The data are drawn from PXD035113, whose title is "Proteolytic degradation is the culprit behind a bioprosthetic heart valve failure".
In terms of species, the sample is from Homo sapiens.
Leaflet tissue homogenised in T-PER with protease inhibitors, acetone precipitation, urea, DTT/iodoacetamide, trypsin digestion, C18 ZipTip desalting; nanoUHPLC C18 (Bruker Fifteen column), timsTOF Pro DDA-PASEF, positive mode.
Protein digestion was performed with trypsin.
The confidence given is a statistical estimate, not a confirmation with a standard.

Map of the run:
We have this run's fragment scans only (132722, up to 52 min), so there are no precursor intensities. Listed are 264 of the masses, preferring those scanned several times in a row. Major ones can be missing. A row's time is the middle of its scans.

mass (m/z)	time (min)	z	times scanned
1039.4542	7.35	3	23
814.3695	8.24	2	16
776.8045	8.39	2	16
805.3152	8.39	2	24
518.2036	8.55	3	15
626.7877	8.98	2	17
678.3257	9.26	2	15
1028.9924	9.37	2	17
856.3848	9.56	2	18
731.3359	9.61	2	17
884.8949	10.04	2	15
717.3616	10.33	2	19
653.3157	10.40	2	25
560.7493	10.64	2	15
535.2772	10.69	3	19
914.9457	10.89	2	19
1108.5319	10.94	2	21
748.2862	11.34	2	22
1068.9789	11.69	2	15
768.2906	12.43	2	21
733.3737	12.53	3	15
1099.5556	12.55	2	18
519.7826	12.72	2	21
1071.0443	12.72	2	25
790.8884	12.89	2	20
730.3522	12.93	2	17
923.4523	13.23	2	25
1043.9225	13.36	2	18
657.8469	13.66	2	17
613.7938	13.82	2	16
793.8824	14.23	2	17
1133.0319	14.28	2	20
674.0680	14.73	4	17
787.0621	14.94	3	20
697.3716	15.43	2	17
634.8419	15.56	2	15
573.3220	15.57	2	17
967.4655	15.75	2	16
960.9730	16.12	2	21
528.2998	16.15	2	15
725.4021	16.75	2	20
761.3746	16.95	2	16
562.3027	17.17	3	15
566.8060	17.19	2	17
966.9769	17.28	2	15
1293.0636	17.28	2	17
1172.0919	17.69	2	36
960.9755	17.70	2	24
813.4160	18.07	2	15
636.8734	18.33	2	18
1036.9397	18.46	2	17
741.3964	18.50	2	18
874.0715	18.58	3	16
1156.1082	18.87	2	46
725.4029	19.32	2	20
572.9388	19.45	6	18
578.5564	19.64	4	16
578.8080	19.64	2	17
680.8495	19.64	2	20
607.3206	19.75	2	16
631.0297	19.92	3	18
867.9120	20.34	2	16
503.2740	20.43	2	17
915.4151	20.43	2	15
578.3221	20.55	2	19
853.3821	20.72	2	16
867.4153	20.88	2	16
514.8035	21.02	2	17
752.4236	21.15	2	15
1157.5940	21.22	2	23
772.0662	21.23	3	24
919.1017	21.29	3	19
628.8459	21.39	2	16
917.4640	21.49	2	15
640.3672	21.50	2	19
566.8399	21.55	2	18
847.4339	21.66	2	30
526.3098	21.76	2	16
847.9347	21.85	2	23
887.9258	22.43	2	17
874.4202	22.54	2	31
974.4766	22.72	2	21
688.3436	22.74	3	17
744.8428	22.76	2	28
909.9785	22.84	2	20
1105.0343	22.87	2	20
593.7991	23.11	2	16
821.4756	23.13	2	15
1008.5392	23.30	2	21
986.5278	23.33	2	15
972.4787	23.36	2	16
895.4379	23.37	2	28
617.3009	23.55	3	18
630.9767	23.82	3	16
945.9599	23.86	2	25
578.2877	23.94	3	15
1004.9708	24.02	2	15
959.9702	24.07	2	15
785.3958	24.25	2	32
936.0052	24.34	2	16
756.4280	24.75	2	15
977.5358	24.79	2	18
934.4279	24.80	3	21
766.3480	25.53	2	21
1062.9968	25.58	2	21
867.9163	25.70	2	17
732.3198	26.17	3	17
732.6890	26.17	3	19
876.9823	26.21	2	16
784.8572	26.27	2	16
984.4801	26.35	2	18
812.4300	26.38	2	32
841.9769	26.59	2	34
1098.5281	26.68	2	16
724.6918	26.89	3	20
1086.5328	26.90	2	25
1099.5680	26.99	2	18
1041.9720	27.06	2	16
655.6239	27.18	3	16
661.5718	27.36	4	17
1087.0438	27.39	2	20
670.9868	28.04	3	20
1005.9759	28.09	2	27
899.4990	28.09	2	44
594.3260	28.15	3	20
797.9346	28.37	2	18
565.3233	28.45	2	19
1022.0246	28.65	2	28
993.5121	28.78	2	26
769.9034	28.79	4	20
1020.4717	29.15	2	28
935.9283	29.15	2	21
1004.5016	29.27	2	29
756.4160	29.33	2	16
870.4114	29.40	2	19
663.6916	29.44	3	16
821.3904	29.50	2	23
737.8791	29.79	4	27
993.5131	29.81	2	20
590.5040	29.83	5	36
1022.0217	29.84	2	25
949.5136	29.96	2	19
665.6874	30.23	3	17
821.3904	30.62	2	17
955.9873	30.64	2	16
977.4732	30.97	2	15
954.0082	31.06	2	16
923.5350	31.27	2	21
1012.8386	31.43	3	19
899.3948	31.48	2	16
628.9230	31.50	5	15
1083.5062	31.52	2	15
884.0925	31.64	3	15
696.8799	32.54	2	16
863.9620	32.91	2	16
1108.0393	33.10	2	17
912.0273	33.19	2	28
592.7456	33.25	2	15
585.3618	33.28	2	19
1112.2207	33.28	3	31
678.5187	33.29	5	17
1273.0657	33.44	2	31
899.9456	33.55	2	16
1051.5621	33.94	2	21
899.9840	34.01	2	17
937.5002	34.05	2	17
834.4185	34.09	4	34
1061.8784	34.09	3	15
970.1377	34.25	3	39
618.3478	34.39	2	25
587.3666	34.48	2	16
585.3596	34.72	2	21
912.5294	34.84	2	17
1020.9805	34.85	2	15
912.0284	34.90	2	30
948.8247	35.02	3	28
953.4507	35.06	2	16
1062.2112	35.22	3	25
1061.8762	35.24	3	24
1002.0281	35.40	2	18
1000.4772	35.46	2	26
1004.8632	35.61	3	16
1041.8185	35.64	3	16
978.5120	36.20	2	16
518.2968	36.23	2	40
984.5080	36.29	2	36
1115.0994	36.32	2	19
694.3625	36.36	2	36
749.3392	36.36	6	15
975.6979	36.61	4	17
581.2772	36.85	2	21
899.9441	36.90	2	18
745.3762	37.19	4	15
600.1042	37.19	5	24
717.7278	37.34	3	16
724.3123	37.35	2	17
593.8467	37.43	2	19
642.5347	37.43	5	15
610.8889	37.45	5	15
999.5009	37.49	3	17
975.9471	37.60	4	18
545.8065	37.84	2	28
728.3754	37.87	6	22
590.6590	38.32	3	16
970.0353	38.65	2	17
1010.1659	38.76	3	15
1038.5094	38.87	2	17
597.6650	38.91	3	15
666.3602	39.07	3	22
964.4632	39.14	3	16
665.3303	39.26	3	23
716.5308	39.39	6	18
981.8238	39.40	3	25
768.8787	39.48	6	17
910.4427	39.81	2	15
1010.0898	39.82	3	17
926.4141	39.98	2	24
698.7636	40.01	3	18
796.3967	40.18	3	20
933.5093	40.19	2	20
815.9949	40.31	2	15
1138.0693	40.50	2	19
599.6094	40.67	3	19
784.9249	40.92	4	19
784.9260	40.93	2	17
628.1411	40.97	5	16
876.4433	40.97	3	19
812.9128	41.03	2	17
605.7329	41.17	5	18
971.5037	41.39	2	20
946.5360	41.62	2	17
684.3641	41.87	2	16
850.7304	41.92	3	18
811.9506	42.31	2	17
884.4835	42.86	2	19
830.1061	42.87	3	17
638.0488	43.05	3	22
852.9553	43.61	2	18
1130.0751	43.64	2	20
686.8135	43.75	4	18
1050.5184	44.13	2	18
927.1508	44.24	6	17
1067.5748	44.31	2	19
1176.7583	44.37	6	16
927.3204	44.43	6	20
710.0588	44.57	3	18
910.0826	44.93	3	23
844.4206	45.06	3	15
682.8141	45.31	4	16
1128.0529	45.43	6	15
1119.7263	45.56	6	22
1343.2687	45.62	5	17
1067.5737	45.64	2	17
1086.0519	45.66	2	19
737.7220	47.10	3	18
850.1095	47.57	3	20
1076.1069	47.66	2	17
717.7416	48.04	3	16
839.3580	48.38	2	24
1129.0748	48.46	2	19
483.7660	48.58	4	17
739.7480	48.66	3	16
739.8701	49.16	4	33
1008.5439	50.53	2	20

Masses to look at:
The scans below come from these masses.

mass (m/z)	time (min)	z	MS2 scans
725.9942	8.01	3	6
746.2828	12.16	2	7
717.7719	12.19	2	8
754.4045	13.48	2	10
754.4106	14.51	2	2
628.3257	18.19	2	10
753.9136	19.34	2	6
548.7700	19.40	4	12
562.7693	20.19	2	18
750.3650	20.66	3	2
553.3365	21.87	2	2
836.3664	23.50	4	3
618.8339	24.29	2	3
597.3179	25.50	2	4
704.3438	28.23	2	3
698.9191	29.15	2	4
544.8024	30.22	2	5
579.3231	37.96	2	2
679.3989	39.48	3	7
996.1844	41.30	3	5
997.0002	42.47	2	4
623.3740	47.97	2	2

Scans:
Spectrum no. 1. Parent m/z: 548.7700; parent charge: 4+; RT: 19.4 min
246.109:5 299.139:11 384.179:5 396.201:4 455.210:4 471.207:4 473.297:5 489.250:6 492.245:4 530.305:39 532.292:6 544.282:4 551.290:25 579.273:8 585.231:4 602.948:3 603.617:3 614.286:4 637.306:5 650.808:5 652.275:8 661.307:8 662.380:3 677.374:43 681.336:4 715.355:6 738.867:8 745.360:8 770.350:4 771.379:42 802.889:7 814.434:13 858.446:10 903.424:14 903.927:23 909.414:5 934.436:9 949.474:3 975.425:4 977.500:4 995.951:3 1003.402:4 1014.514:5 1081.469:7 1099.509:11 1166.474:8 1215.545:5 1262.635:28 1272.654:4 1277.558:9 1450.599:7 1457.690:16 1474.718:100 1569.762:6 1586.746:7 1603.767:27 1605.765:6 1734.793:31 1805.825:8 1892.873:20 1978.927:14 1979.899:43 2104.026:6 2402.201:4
Possible peptides:
1. IVSSAMEPDREYHFGQAVR | 0.99
Assigned peaks:
* 1474.72 = y(12)
* 677.37 = y(6)
* 1979.90 = y(17)
* 530.31 = y(5)
* 1734.79 = y(14)
* 1262.64 = y(10)
* 1603.77 = y(13)
* 903.93 = y(15)^2 isotope
* 1892.87 = y(16)
* 1457.69 = y(12)-NH3
* 903.42 = y(15)^2
* 814.43 = y(7)
* 1805.83 = y(15)
* 1586.75 = y(13)-NH3
* 489.25 = y(8)^2
* 246.11 = internal SSA
* 977.50 = y(8)
* 492.25 = y(12)^3

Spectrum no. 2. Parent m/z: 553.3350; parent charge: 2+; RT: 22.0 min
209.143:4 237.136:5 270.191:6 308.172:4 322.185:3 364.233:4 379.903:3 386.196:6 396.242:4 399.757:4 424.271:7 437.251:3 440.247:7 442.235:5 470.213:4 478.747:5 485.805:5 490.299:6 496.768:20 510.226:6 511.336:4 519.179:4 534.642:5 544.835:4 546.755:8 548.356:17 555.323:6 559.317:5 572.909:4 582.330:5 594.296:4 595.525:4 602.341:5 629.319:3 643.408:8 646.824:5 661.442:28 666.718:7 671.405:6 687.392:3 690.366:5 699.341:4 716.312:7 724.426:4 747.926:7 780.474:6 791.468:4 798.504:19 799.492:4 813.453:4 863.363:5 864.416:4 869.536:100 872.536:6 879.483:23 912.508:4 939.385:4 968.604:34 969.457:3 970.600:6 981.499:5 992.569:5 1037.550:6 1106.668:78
Possible peptides:
1. HVAHLLFLR | 0.99
Assigned peaks:
* 869.54 = y(7)
* 968.60 = y(8)
* 661.44 = y(5)
* 798.50 = y(6)
* 548.36 = y(4)
* 643.41 = a(6)
* 270.19 = y(2)-H2O
* 671.41 = b(6)
* 237.14 = b(2)
* 399.76 = y(6)^2
* 364.23 = internal HLL
* 308.17 = b(3)
* 209.14 = a(2)

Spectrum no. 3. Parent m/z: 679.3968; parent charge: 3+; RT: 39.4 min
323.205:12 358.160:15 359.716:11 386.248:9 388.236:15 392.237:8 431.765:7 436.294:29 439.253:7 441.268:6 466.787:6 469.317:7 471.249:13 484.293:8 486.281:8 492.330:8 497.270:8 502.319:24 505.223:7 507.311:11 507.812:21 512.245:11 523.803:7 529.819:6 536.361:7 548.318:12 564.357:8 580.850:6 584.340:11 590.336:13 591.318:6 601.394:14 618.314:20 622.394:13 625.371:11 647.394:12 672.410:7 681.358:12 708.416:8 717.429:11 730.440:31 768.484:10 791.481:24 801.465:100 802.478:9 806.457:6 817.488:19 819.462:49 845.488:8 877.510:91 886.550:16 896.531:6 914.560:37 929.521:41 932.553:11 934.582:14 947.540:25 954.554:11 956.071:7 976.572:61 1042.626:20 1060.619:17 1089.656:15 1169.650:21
Possible peptides:
1. GAPPKIPGGATLVFEVELLK | 0.90
Assigned peaks:
* 877.51 = y(7)
* 976.57 = y(8)
* 929.52 = b(11)-H2O
* 730.44 = y(6)
* 436.29 = internal PPKI
* 947.54 = b(11)
* 502.32 = y(4)
* 1060.62 = b(12)
* 358.16 = internal EVE
* 1089.66 = y(9)
* 601.39 = y(5)
* 471.25 = internal EVEL
* 954.55 = y(18)^2
* 359.72 = b(8)^2
* 497.27 = internal PGGATL
* 564.36 = b(6)
* 439.25 = y(7)^2

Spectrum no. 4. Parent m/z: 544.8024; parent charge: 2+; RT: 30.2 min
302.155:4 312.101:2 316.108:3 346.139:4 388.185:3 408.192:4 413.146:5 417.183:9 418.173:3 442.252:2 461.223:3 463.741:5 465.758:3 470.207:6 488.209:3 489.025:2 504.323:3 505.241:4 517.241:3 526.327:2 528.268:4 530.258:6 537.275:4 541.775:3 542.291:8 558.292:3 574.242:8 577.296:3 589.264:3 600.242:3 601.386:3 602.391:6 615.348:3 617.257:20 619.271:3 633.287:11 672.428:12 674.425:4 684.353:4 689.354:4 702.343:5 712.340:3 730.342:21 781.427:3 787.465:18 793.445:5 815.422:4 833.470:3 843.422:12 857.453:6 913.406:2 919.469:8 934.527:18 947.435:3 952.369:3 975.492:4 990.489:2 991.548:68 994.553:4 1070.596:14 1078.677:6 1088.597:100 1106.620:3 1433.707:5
Possible peptides: no peptide assigned

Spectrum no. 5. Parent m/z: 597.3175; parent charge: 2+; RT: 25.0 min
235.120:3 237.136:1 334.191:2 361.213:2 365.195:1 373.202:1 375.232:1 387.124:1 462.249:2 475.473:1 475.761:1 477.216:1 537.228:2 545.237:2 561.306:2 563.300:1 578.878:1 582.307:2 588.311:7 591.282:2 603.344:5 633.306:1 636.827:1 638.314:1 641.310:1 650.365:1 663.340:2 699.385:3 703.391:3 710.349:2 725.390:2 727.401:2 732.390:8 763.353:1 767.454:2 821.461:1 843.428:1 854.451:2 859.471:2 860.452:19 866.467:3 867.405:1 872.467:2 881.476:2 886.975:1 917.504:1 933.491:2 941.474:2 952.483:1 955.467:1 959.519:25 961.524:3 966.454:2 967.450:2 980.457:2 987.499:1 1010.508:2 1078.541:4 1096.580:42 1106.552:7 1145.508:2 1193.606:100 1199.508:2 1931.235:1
Possible peptides:
1. PHVQEIEVSR | 0.99
Assigned peaks:
* 1096.58 = y(9)
* 959.52 = y(8)
* 860.45 = y(7)
* 732.39 = y(6)
* 588.31 = p-H2O^2
* 603.34 = y(5)
* 235.12 = b(2)
* 591.28 = b(5)
* 462.25 = b(4)
* 334.19 = b(3)
* 843.43 = y(7)-NH3
* 365.20 = internal HVQ
* 563.30 = a(5)

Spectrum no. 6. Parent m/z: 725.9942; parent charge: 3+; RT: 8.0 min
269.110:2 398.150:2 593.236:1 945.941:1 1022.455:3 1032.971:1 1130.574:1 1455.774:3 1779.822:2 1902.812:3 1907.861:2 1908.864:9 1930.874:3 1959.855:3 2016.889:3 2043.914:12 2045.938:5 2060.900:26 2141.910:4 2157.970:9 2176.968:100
Possible peptides:
1. MHEGDEGPGHHHKPGLGEGTP | 0.90
Assigned peaks:
* 2060.90 = b(20)
* 1959.86 = b(19)
* 1907.86 = y(19)
* 398.15 = b(3)
* 269.11 = b(2)

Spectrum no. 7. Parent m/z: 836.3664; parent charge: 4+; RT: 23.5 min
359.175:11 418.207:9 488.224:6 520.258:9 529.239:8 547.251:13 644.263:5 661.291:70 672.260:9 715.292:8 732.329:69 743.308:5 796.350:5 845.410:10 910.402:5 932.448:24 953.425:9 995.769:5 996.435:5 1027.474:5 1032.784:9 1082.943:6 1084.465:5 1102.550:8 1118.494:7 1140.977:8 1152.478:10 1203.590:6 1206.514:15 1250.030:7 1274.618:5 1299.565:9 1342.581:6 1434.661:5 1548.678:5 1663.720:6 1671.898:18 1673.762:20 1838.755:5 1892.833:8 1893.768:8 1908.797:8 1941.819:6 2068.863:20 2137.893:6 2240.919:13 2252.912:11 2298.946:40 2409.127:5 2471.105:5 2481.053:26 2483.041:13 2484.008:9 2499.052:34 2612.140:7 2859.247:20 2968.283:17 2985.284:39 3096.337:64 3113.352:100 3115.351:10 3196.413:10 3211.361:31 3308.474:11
Possible peptides:
1. M[Oxidation]VQEQ[Ammonia-loss]C[Carbamidomethyl]C[Carbamidomethyl]HSQLEELHC[Carbamidomethyl]ATGISLANEQDR | 0.10
2. M[Oxidation]VQ[Ammonia-loss]EQC[Carbamidomethyl]C[Carbamidomethyl]HSQLEELHC[Carbamidomethyl]ATGISLANEQDR | 0.10
3. M[Oxidation]VQEQC[Carbamidomethyl]C[Carbamidomethyl]HSQ[Ammonia-loss]LEELHC[Carbamidomethyl]ATGISLANEQDR | 0.10
Assigned peaks (top candidate):
* 661.29 = y(5)
* 732.33 = y(6)
* 3096.34 = y(26)
* 2481.05 = b(21)-NH3
* 932.45 = y(8)
* 2968.28 = y(25)
* 547.25 = y(4)
* 2240.92 = b(18)
* 845.41 = y(7)
* 418.21 = y(3)
* 1032.78 = y(26)^3
* 715.29 = y(6)-NH3
* 1908.80 = b(15)
* 1102.55 = y(10)
* 529.24 = y(4)-H2O
* 1203.59 = y(11)
* 1548.68 = y(26)^2
* 644.26 = y(5)-NH3
* 1434.66 = y(13)
* 1274.62 = y(12)

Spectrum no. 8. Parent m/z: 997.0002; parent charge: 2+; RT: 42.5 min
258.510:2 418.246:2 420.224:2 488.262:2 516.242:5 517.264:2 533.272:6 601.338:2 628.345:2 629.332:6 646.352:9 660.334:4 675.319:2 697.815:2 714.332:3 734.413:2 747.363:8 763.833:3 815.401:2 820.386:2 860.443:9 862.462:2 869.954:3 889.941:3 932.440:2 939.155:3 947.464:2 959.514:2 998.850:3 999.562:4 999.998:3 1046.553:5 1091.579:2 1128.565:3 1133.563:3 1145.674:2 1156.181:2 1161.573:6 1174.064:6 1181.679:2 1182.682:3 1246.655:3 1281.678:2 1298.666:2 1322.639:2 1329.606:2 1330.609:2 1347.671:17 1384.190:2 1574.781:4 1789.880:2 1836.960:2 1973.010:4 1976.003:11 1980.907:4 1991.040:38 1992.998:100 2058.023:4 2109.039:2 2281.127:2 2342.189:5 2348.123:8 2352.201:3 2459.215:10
Possible peptides:
1. LTGFNIWDSVLSNEEIR | 0.90
Assigned peaks:
* 1993.00 = p
* 1347.67 = y(11)
* 646.35 = b(6)
* 860.44 = y(7)
* 747.36 = y(6)
* 533.27 = b(5)
* 1161.57 = y(10)
* 629.33 = b(6)-NH3
* 1046.55 = y(9)
* 516.24 = b(5)-NH3
* 1574.78 = y(13)
* 660.33 = y(5)
* 889.94 = y(15)^2
* 1133.56 = b(10)
* 1246.66 = b(11)
* 947.46 = b(8)
* 628.35 = b(6)-H2O
* 959.51 = y(8)
* 815.40 = b(7)-NH3

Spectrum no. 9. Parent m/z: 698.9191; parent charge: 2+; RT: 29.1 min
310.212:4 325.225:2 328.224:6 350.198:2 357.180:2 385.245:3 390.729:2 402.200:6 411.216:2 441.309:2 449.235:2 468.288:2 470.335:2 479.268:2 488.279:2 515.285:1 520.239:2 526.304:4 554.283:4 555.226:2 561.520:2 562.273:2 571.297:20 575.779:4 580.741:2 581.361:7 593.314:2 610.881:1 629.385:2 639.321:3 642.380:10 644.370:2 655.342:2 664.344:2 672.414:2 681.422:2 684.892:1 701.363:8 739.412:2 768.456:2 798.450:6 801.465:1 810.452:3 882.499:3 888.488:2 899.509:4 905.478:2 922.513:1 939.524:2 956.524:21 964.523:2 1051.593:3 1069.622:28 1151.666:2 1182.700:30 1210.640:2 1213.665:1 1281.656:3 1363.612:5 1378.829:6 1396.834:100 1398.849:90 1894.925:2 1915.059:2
Possible peptides:
1. ITILGTVKPNANR | 0.99
Assigned peaks:
* 1396.83 = p
* 1182.70 = y(11)
* 1069.62 = y(10)
* 956.52 = y(9)
* 571.30 = y(5)
* 642.38 = y(12)^2
* 581.36 = b(6)-H2O
* 798.45 = y(7)
* 328.22 = b(3)
* 526.30 = y(10)-H2O^2
* 899.51 = y(8)
* 310.21 = b(3)-H2O
* 1051.59 = y(10)-H2O
* 385.25 = internal TILG
* 325.23 = internal VKP
* 441.31 = b(4)
* 350.20 = y(6)^2

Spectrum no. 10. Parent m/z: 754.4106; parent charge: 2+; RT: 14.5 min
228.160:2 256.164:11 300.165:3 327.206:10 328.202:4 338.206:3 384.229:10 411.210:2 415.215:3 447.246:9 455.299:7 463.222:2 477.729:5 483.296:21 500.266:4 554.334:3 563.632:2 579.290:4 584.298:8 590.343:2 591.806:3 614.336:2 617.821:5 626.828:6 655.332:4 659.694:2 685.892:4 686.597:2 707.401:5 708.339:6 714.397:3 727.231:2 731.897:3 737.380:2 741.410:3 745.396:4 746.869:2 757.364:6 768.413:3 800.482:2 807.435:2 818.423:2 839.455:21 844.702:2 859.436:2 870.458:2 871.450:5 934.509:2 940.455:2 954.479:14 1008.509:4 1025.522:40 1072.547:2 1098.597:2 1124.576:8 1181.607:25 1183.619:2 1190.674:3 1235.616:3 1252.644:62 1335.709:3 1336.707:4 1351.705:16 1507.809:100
Possible peptides: unidentified

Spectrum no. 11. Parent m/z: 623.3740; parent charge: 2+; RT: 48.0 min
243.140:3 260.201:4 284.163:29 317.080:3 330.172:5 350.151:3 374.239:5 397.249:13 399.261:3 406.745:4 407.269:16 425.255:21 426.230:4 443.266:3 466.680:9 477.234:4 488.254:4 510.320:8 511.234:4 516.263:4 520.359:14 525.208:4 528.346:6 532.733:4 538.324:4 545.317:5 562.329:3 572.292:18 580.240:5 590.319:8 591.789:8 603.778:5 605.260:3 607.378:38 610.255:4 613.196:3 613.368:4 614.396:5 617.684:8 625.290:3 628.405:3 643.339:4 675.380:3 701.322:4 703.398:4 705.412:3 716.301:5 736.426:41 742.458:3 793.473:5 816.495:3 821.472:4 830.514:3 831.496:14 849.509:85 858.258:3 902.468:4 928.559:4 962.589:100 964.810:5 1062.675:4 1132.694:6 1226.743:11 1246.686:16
Possible peptides:
1. [Acetyl]-AAVILESIFLK | 0.99
Assigned peaks:
* 962.59 = y(8)
* 849.51 = y(7)
* 736.43 = y(6)
* 607.38 = y(5)
* 284.16 = b(3)
* 425.26 = y(7)^2
* 407.27 = y(3)
* 520.36 = y(4)
* 831.50 = y(7)-H2O
* 397.25 = b(4)
* 510.32 = b(5)
* 1132.69 = y(10)
* 260.20 = y(2)
* 477.23 = internal ESIF
* 821.47 = b(8)-H2O

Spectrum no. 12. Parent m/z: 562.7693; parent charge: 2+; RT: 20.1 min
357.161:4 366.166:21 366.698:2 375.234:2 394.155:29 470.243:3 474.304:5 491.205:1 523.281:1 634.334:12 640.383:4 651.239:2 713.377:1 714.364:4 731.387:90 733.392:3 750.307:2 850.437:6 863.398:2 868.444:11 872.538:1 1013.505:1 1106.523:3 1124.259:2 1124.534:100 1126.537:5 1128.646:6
Possible peptides: no reliable match

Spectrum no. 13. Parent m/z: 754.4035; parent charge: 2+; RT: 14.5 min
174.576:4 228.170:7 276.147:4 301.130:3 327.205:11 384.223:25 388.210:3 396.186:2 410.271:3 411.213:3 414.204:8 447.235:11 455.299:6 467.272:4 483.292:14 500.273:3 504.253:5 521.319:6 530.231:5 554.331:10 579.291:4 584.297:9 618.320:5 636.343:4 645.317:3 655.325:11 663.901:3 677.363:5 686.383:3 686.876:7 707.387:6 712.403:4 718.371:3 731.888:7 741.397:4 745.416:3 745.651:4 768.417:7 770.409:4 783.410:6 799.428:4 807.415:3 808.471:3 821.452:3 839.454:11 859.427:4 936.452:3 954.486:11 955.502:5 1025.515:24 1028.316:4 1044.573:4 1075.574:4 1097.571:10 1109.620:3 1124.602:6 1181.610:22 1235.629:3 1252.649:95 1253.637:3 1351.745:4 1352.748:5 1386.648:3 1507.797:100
Possible peptides: no peptide assigned

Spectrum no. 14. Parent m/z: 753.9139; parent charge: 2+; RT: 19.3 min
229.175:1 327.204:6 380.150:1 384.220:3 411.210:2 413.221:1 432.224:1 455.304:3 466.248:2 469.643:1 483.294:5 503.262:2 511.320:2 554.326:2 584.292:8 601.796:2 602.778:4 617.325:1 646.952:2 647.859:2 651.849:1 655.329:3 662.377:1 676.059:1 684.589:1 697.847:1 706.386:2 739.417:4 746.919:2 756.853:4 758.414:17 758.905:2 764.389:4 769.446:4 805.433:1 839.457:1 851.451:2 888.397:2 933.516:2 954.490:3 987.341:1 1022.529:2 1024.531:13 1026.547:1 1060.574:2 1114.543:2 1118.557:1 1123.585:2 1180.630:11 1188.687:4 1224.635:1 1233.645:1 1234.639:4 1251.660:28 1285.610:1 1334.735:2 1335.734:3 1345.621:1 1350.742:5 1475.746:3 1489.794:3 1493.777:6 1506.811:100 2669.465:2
Possible peptides:
1. INVGGLNHEVLWR | 0.90
Assigned peaks:
* 1506.81 = p
* 1180.63 = y(10)
* 327.20 = b(3)
* 384.22 = b(4)
* 554.33 = b(6)
* 1123.59 = y(9)
* 839.46 = y(6)
* 805.43 = b(8)

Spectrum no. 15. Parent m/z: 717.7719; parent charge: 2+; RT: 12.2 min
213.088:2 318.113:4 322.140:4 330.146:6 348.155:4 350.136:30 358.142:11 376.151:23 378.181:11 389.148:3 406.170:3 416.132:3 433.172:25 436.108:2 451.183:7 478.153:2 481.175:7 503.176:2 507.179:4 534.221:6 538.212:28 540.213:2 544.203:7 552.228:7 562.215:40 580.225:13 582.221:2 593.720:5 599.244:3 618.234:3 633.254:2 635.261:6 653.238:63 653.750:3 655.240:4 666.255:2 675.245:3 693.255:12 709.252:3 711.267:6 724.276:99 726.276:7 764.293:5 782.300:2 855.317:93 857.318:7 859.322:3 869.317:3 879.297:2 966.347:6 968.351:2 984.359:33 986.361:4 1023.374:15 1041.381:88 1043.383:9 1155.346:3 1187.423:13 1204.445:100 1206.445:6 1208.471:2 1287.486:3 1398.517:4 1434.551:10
Possible peptides:
1. ETYGEMADC[Carbamidomethyl]C[Carbamidomethyl]AK | 0.99
Assigned peaks:
* 1204.45 = y(10)
* 724.28 = y(6)
* 855.32 = y(7)
* 1041.38 = y(9)
* 653.24 = y(5)
* 562.22 = b(5)-H2O
* 984.36 = y(8)
* 350.14 = internal YGE
* 538.21 = y(4)
* 433.17 = b(4)-H2O
* 376.15 = b(3)-H2O
* 1023.37 = y(9)-H2O
* 580.23 = b(5)
* 1187.42 = y(10)-NH3
* 693.26 = b(6)-H2O
* 378.18 = y(3)
* 481.18 = internal YGEM
* 451.18 = b(4)
* 552.23 = a(5)
* 711.27 = b(6)
* 966.35 = y(8)-H2O
* 764.29 = b(7)-H2O
* 593.72 = y(10)-H2O^2
* 318.11 = internal GEM
* 322.14 = internal TYG
* 709.25 = p-NH3^2
* 389.15 = internal GEMA
* 1287.49 = y(11)-H2O
* 782.30 = b(7)
* 213.09 = b(2)-H2O

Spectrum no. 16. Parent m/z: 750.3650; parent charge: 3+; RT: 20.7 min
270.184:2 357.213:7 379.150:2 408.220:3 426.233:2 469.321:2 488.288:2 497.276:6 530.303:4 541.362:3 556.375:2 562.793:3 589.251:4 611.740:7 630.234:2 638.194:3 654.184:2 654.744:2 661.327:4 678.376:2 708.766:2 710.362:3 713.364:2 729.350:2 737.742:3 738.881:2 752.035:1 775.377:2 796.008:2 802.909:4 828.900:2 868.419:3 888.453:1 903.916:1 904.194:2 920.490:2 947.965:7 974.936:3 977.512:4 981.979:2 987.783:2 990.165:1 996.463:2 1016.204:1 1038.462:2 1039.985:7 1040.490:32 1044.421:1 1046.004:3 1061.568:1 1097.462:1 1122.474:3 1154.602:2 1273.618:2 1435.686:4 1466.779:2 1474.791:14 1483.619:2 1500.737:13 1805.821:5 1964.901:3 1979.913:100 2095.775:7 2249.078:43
Possible peptides:
1. [Carbamidomethyl]-IVSSAMEPDREYHFGQAVR | 0.40
Assigned peaks:
* 1979.91 = y(17)
* 2249.08 = p
* 357.21 = b(3)
* 1039.99 = y(18)^2
* 497.28 = b(5)-H2O
* 1805.82 = y(15)
* 530.30 = y(5)
* 977.51 = y(8)
* 270.18 = b(2)
* 426.23 = b(4)-H2O
* 729.35 = y(12)-NH3^2
* 775.38 = b(7)

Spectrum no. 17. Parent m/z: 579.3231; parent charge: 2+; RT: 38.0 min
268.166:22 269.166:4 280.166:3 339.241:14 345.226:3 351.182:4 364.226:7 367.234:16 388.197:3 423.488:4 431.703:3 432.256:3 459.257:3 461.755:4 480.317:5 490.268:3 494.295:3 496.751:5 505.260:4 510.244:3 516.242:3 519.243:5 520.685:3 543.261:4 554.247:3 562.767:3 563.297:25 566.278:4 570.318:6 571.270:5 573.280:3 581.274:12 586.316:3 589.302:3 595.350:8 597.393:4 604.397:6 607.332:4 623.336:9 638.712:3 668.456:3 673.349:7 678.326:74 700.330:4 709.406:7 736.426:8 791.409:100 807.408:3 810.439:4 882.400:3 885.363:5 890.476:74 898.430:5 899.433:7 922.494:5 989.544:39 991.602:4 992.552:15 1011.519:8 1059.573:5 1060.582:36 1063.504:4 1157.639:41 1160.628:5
Possible peptides:
1. PAVVIDMSGLR | 0.99
Assigned peaks:
* 791.41 = y(7)
* 890.48 = y(8)
* 678.33 = y(6)
* 1157.64 = p
* 989.54 = y(9)
* 1060.58 = y(10)
* 563.30 = y(5)
* 268.17 = b(3)
* 367.23 = b(4)
* 339.24 = a(4)
* 595.35 = b(6)
* 570.32 = p-H2O^2
* 480.32 = b(5)
* 345.23 = y(3)
* 432.26 = y(4)

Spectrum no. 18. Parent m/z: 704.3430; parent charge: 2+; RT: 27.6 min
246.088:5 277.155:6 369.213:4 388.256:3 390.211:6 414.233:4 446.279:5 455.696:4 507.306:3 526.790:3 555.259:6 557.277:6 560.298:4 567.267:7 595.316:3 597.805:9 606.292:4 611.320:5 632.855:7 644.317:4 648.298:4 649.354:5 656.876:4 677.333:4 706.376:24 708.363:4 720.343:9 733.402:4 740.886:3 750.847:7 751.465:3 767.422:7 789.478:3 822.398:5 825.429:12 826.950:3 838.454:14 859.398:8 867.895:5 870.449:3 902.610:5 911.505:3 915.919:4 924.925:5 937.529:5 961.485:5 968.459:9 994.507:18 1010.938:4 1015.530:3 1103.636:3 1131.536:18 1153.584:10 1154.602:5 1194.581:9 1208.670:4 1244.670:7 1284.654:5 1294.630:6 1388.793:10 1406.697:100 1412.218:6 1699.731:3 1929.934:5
Possible peptides:
1. LYYFTYHASSR | 0.70
Assigned peaks:
* 720.34 = y(6)
* 968.46 = y(8)
* 557.28 = y(5)
* 277.16 = b(2)

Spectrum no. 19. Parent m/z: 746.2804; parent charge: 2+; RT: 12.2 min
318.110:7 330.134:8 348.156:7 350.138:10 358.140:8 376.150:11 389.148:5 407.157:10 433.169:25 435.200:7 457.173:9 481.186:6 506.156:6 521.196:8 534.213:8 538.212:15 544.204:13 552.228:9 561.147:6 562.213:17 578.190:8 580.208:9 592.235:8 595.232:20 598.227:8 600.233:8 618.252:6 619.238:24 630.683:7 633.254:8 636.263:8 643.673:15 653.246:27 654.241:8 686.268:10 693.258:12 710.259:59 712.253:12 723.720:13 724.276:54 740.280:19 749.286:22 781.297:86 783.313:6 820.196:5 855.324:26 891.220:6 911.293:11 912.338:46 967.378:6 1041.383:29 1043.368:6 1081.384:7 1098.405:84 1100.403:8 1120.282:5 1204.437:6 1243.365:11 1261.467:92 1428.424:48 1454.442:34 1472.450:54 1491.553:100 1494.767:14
Possible peptides:
1. ETYGEMAD[Carbamidomethyl]C[Carbamidomethyl]C[Carbamidomethyl]AK | 0.40
2. ETYGEMADC[Carbamidomethyl]C[Carbamidomethyl]AK[Carbamidomethyl] | 0.30
Assigned peaks (top candidate):
* 1491.55 = p
* 1261.47 = y(10)
* 781.30 = y(6)
* 1098.41 = y(9)
* 710.26 = y(5)
* 912.34 = y(7)
* 1041.38 = y(8)
* 433.17 = b(4)-H2O
* 562.21 = b(5)-H2O
* 538.21 = y(4)
* 693.26 = b(6)-H2O
* 376.15 = b(3)-H2O
* 350.14 = internal YGE
* 521.20 = y(8)^2
* 1081.38 = y(9)-NH3
* 318.11 = internal GEM
* 389.15 = internal GEMA

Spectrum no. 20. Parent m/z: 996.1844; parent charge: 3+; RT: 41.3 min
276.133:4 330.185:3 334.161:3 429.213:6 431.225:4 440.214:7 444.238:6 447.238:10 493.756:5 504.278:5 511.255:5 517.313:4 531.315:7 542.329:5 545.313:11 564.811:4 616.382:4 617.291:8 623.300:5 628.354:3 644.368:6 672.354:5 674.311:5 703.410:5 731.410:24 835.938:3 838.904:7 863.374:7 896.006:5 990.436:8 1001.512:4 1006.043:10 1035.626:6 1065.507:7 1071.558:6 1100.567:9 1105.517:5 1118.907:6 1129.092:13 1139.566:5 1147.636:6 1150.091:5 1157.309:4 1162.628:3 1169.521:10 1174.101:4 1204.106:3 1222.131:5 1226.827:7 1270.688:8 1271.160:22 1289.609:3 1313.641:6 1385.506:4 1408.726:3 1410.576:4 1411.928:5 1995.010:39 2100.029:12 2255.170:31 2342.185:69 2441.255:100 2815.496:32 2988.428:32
Possible peptides:
1. GLFQVVSGGMVLQLQQ[Deamidated]GDQVWVEKDPK | 0.30
2. GLFQVVSGGMVLQLQ[Deamidated]QGDQVWVEKDPK | 0.30
3. GLFQVVSGGMVLQ[Deamidated]LQQGDQVWVEKDPK | 0.10
Assigned peaks (top candidate):
* 2255.17 = b(21)-NH3
* 731.41 = b(7)
* 1271.16 = y(23)^2
* 545.31 = b(5)
* 1006.04 = y(17)^2
* 644.37 = b(6)
* 1071.56 = y(18)^2
* 429.21 = b(4)-NH3
* 564.81 = y(9)^2
* 1408.73 = y(25)^2
* 835.94 = y(14)^2

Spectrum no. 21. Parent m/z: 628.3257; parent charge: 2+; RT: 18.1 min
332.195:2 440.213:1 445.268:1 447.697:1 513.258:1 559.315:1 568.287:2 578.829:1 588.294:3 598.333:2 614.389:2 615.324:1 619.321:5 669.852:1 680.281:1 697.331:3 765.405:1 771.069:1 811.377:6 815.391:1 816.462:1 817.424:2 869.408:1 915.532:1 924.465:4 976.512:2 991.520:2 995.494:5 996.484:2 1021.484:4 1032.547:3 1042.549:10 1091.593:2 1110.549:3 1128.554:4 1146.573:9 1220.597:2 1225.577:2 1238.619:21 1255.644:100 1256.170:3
Possible peptides:
1. HSTIFE[Dehydrated]NLANK | 0.30
2. HST[Dehydrated]IFENLANK | 0.30
3. HS[Dehydrated]TIFENLANK | 0.30
Assigned peaks (top candidate):
* 1255.64 = p
* 811.38 = b(7)
* 995.49 = b(9)
* 619.32 = p-H2O^2
* 924.47 = b(8)
* 697.33 = b(6)
* 568.29 = b(5)-H2O
* 817.42 = y(7)
* 332.20 = y(3)
* 559.32 = y(5)
* 445.27 = y(4)

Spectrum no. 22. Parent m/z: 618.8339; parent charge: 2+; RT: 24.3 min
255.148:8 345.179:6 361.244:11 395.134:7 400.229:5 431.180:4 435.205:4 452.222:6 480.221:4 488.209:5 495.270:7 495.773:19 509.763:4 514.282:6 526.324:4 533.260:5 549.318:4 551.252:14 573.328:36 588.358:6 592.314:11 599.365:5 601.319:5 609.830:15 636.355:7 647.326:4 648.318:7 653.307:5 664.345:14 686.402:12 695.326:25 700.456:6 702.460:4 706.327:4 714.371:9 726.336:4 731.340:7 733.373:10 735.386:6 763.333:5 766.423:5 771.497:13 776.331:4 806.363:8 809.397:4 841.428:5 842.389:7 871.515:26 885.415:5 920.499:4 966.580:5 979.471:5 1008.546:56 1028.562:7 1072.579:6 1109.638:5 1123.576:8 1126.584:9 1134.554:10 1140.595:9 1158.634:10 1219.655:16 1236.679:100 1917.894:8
Possible peptides:
1. LDHNALPDTLK | 0.99
Assigned peaks:
* 1008.55 = y(9)
* 573.33 = y(5)
* 495.77 = y(9)-H2O^2
* 609.83 = p-H2O^2
* 664.35 = b(6)
* 551.25 = b(5)
* 686.40 = y(6)
* 361.24 = y(3)
* 1123.58 = y(10)
* 452.22 = a(4)
* 480.22 = b(4)
* 647.33 = b(6)-NH3

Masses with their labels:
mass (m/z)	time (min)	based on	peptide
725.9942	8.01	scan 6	MHEGDEGPGHHHKPGLGEGTP
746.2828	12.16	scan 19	ETYGEMAD[Carbamidomethyl]C[Carbamidomethyl]C[Carbamidomethyl]AK (only a guess)
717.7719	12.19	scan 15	ETYGEMADC[Carbamidomethyl]C[Carbamidomethyl]AK
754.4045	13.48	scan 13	no label
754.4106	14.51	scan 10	no label
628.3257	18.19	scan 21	HSTIFE[Dehydrated]NLANK (site uncertain)
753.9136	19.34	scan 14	INVGGLNHEVLWR
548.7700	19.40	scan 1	IVSSAMEPDREYHFGQAVR
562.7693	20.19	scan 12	no label
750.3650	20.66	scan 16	[Carbamidomethyl]-IVSSAMEPDREYHFGQAVR (only a guess)
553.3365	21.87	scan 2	HVAHLLFLR
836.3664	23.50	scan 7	M[Oxidation]VQEQ[Ammonia-loss]C[Carbamidomethyl]C[Carbamidomethyl]HSQLEELHC[Carbamidomethyl]ATGISLANEQDR (only a guess)
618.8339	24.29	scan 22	LDHNALPDTLK
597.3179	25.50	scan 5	PHVQEIEVSR
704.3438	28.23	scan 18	LYYFTYHASSR (uncertain)
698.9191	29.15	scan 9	ITILGTVKPNANR
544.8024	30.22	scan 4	no label
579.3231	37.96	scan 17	PAVVIDMSGLR
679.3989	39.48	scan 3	GAPPKIPGGATLVFEVELLK
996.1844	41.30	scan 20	GLFQVVSGGMVLQLQQ[Deamidated]GDQVWVEKDPK (only a guess)
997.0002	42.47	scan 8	LTGFNIWDSVLSNEEIR
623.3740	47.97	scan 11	[Acetyl]-AAVILESIFLK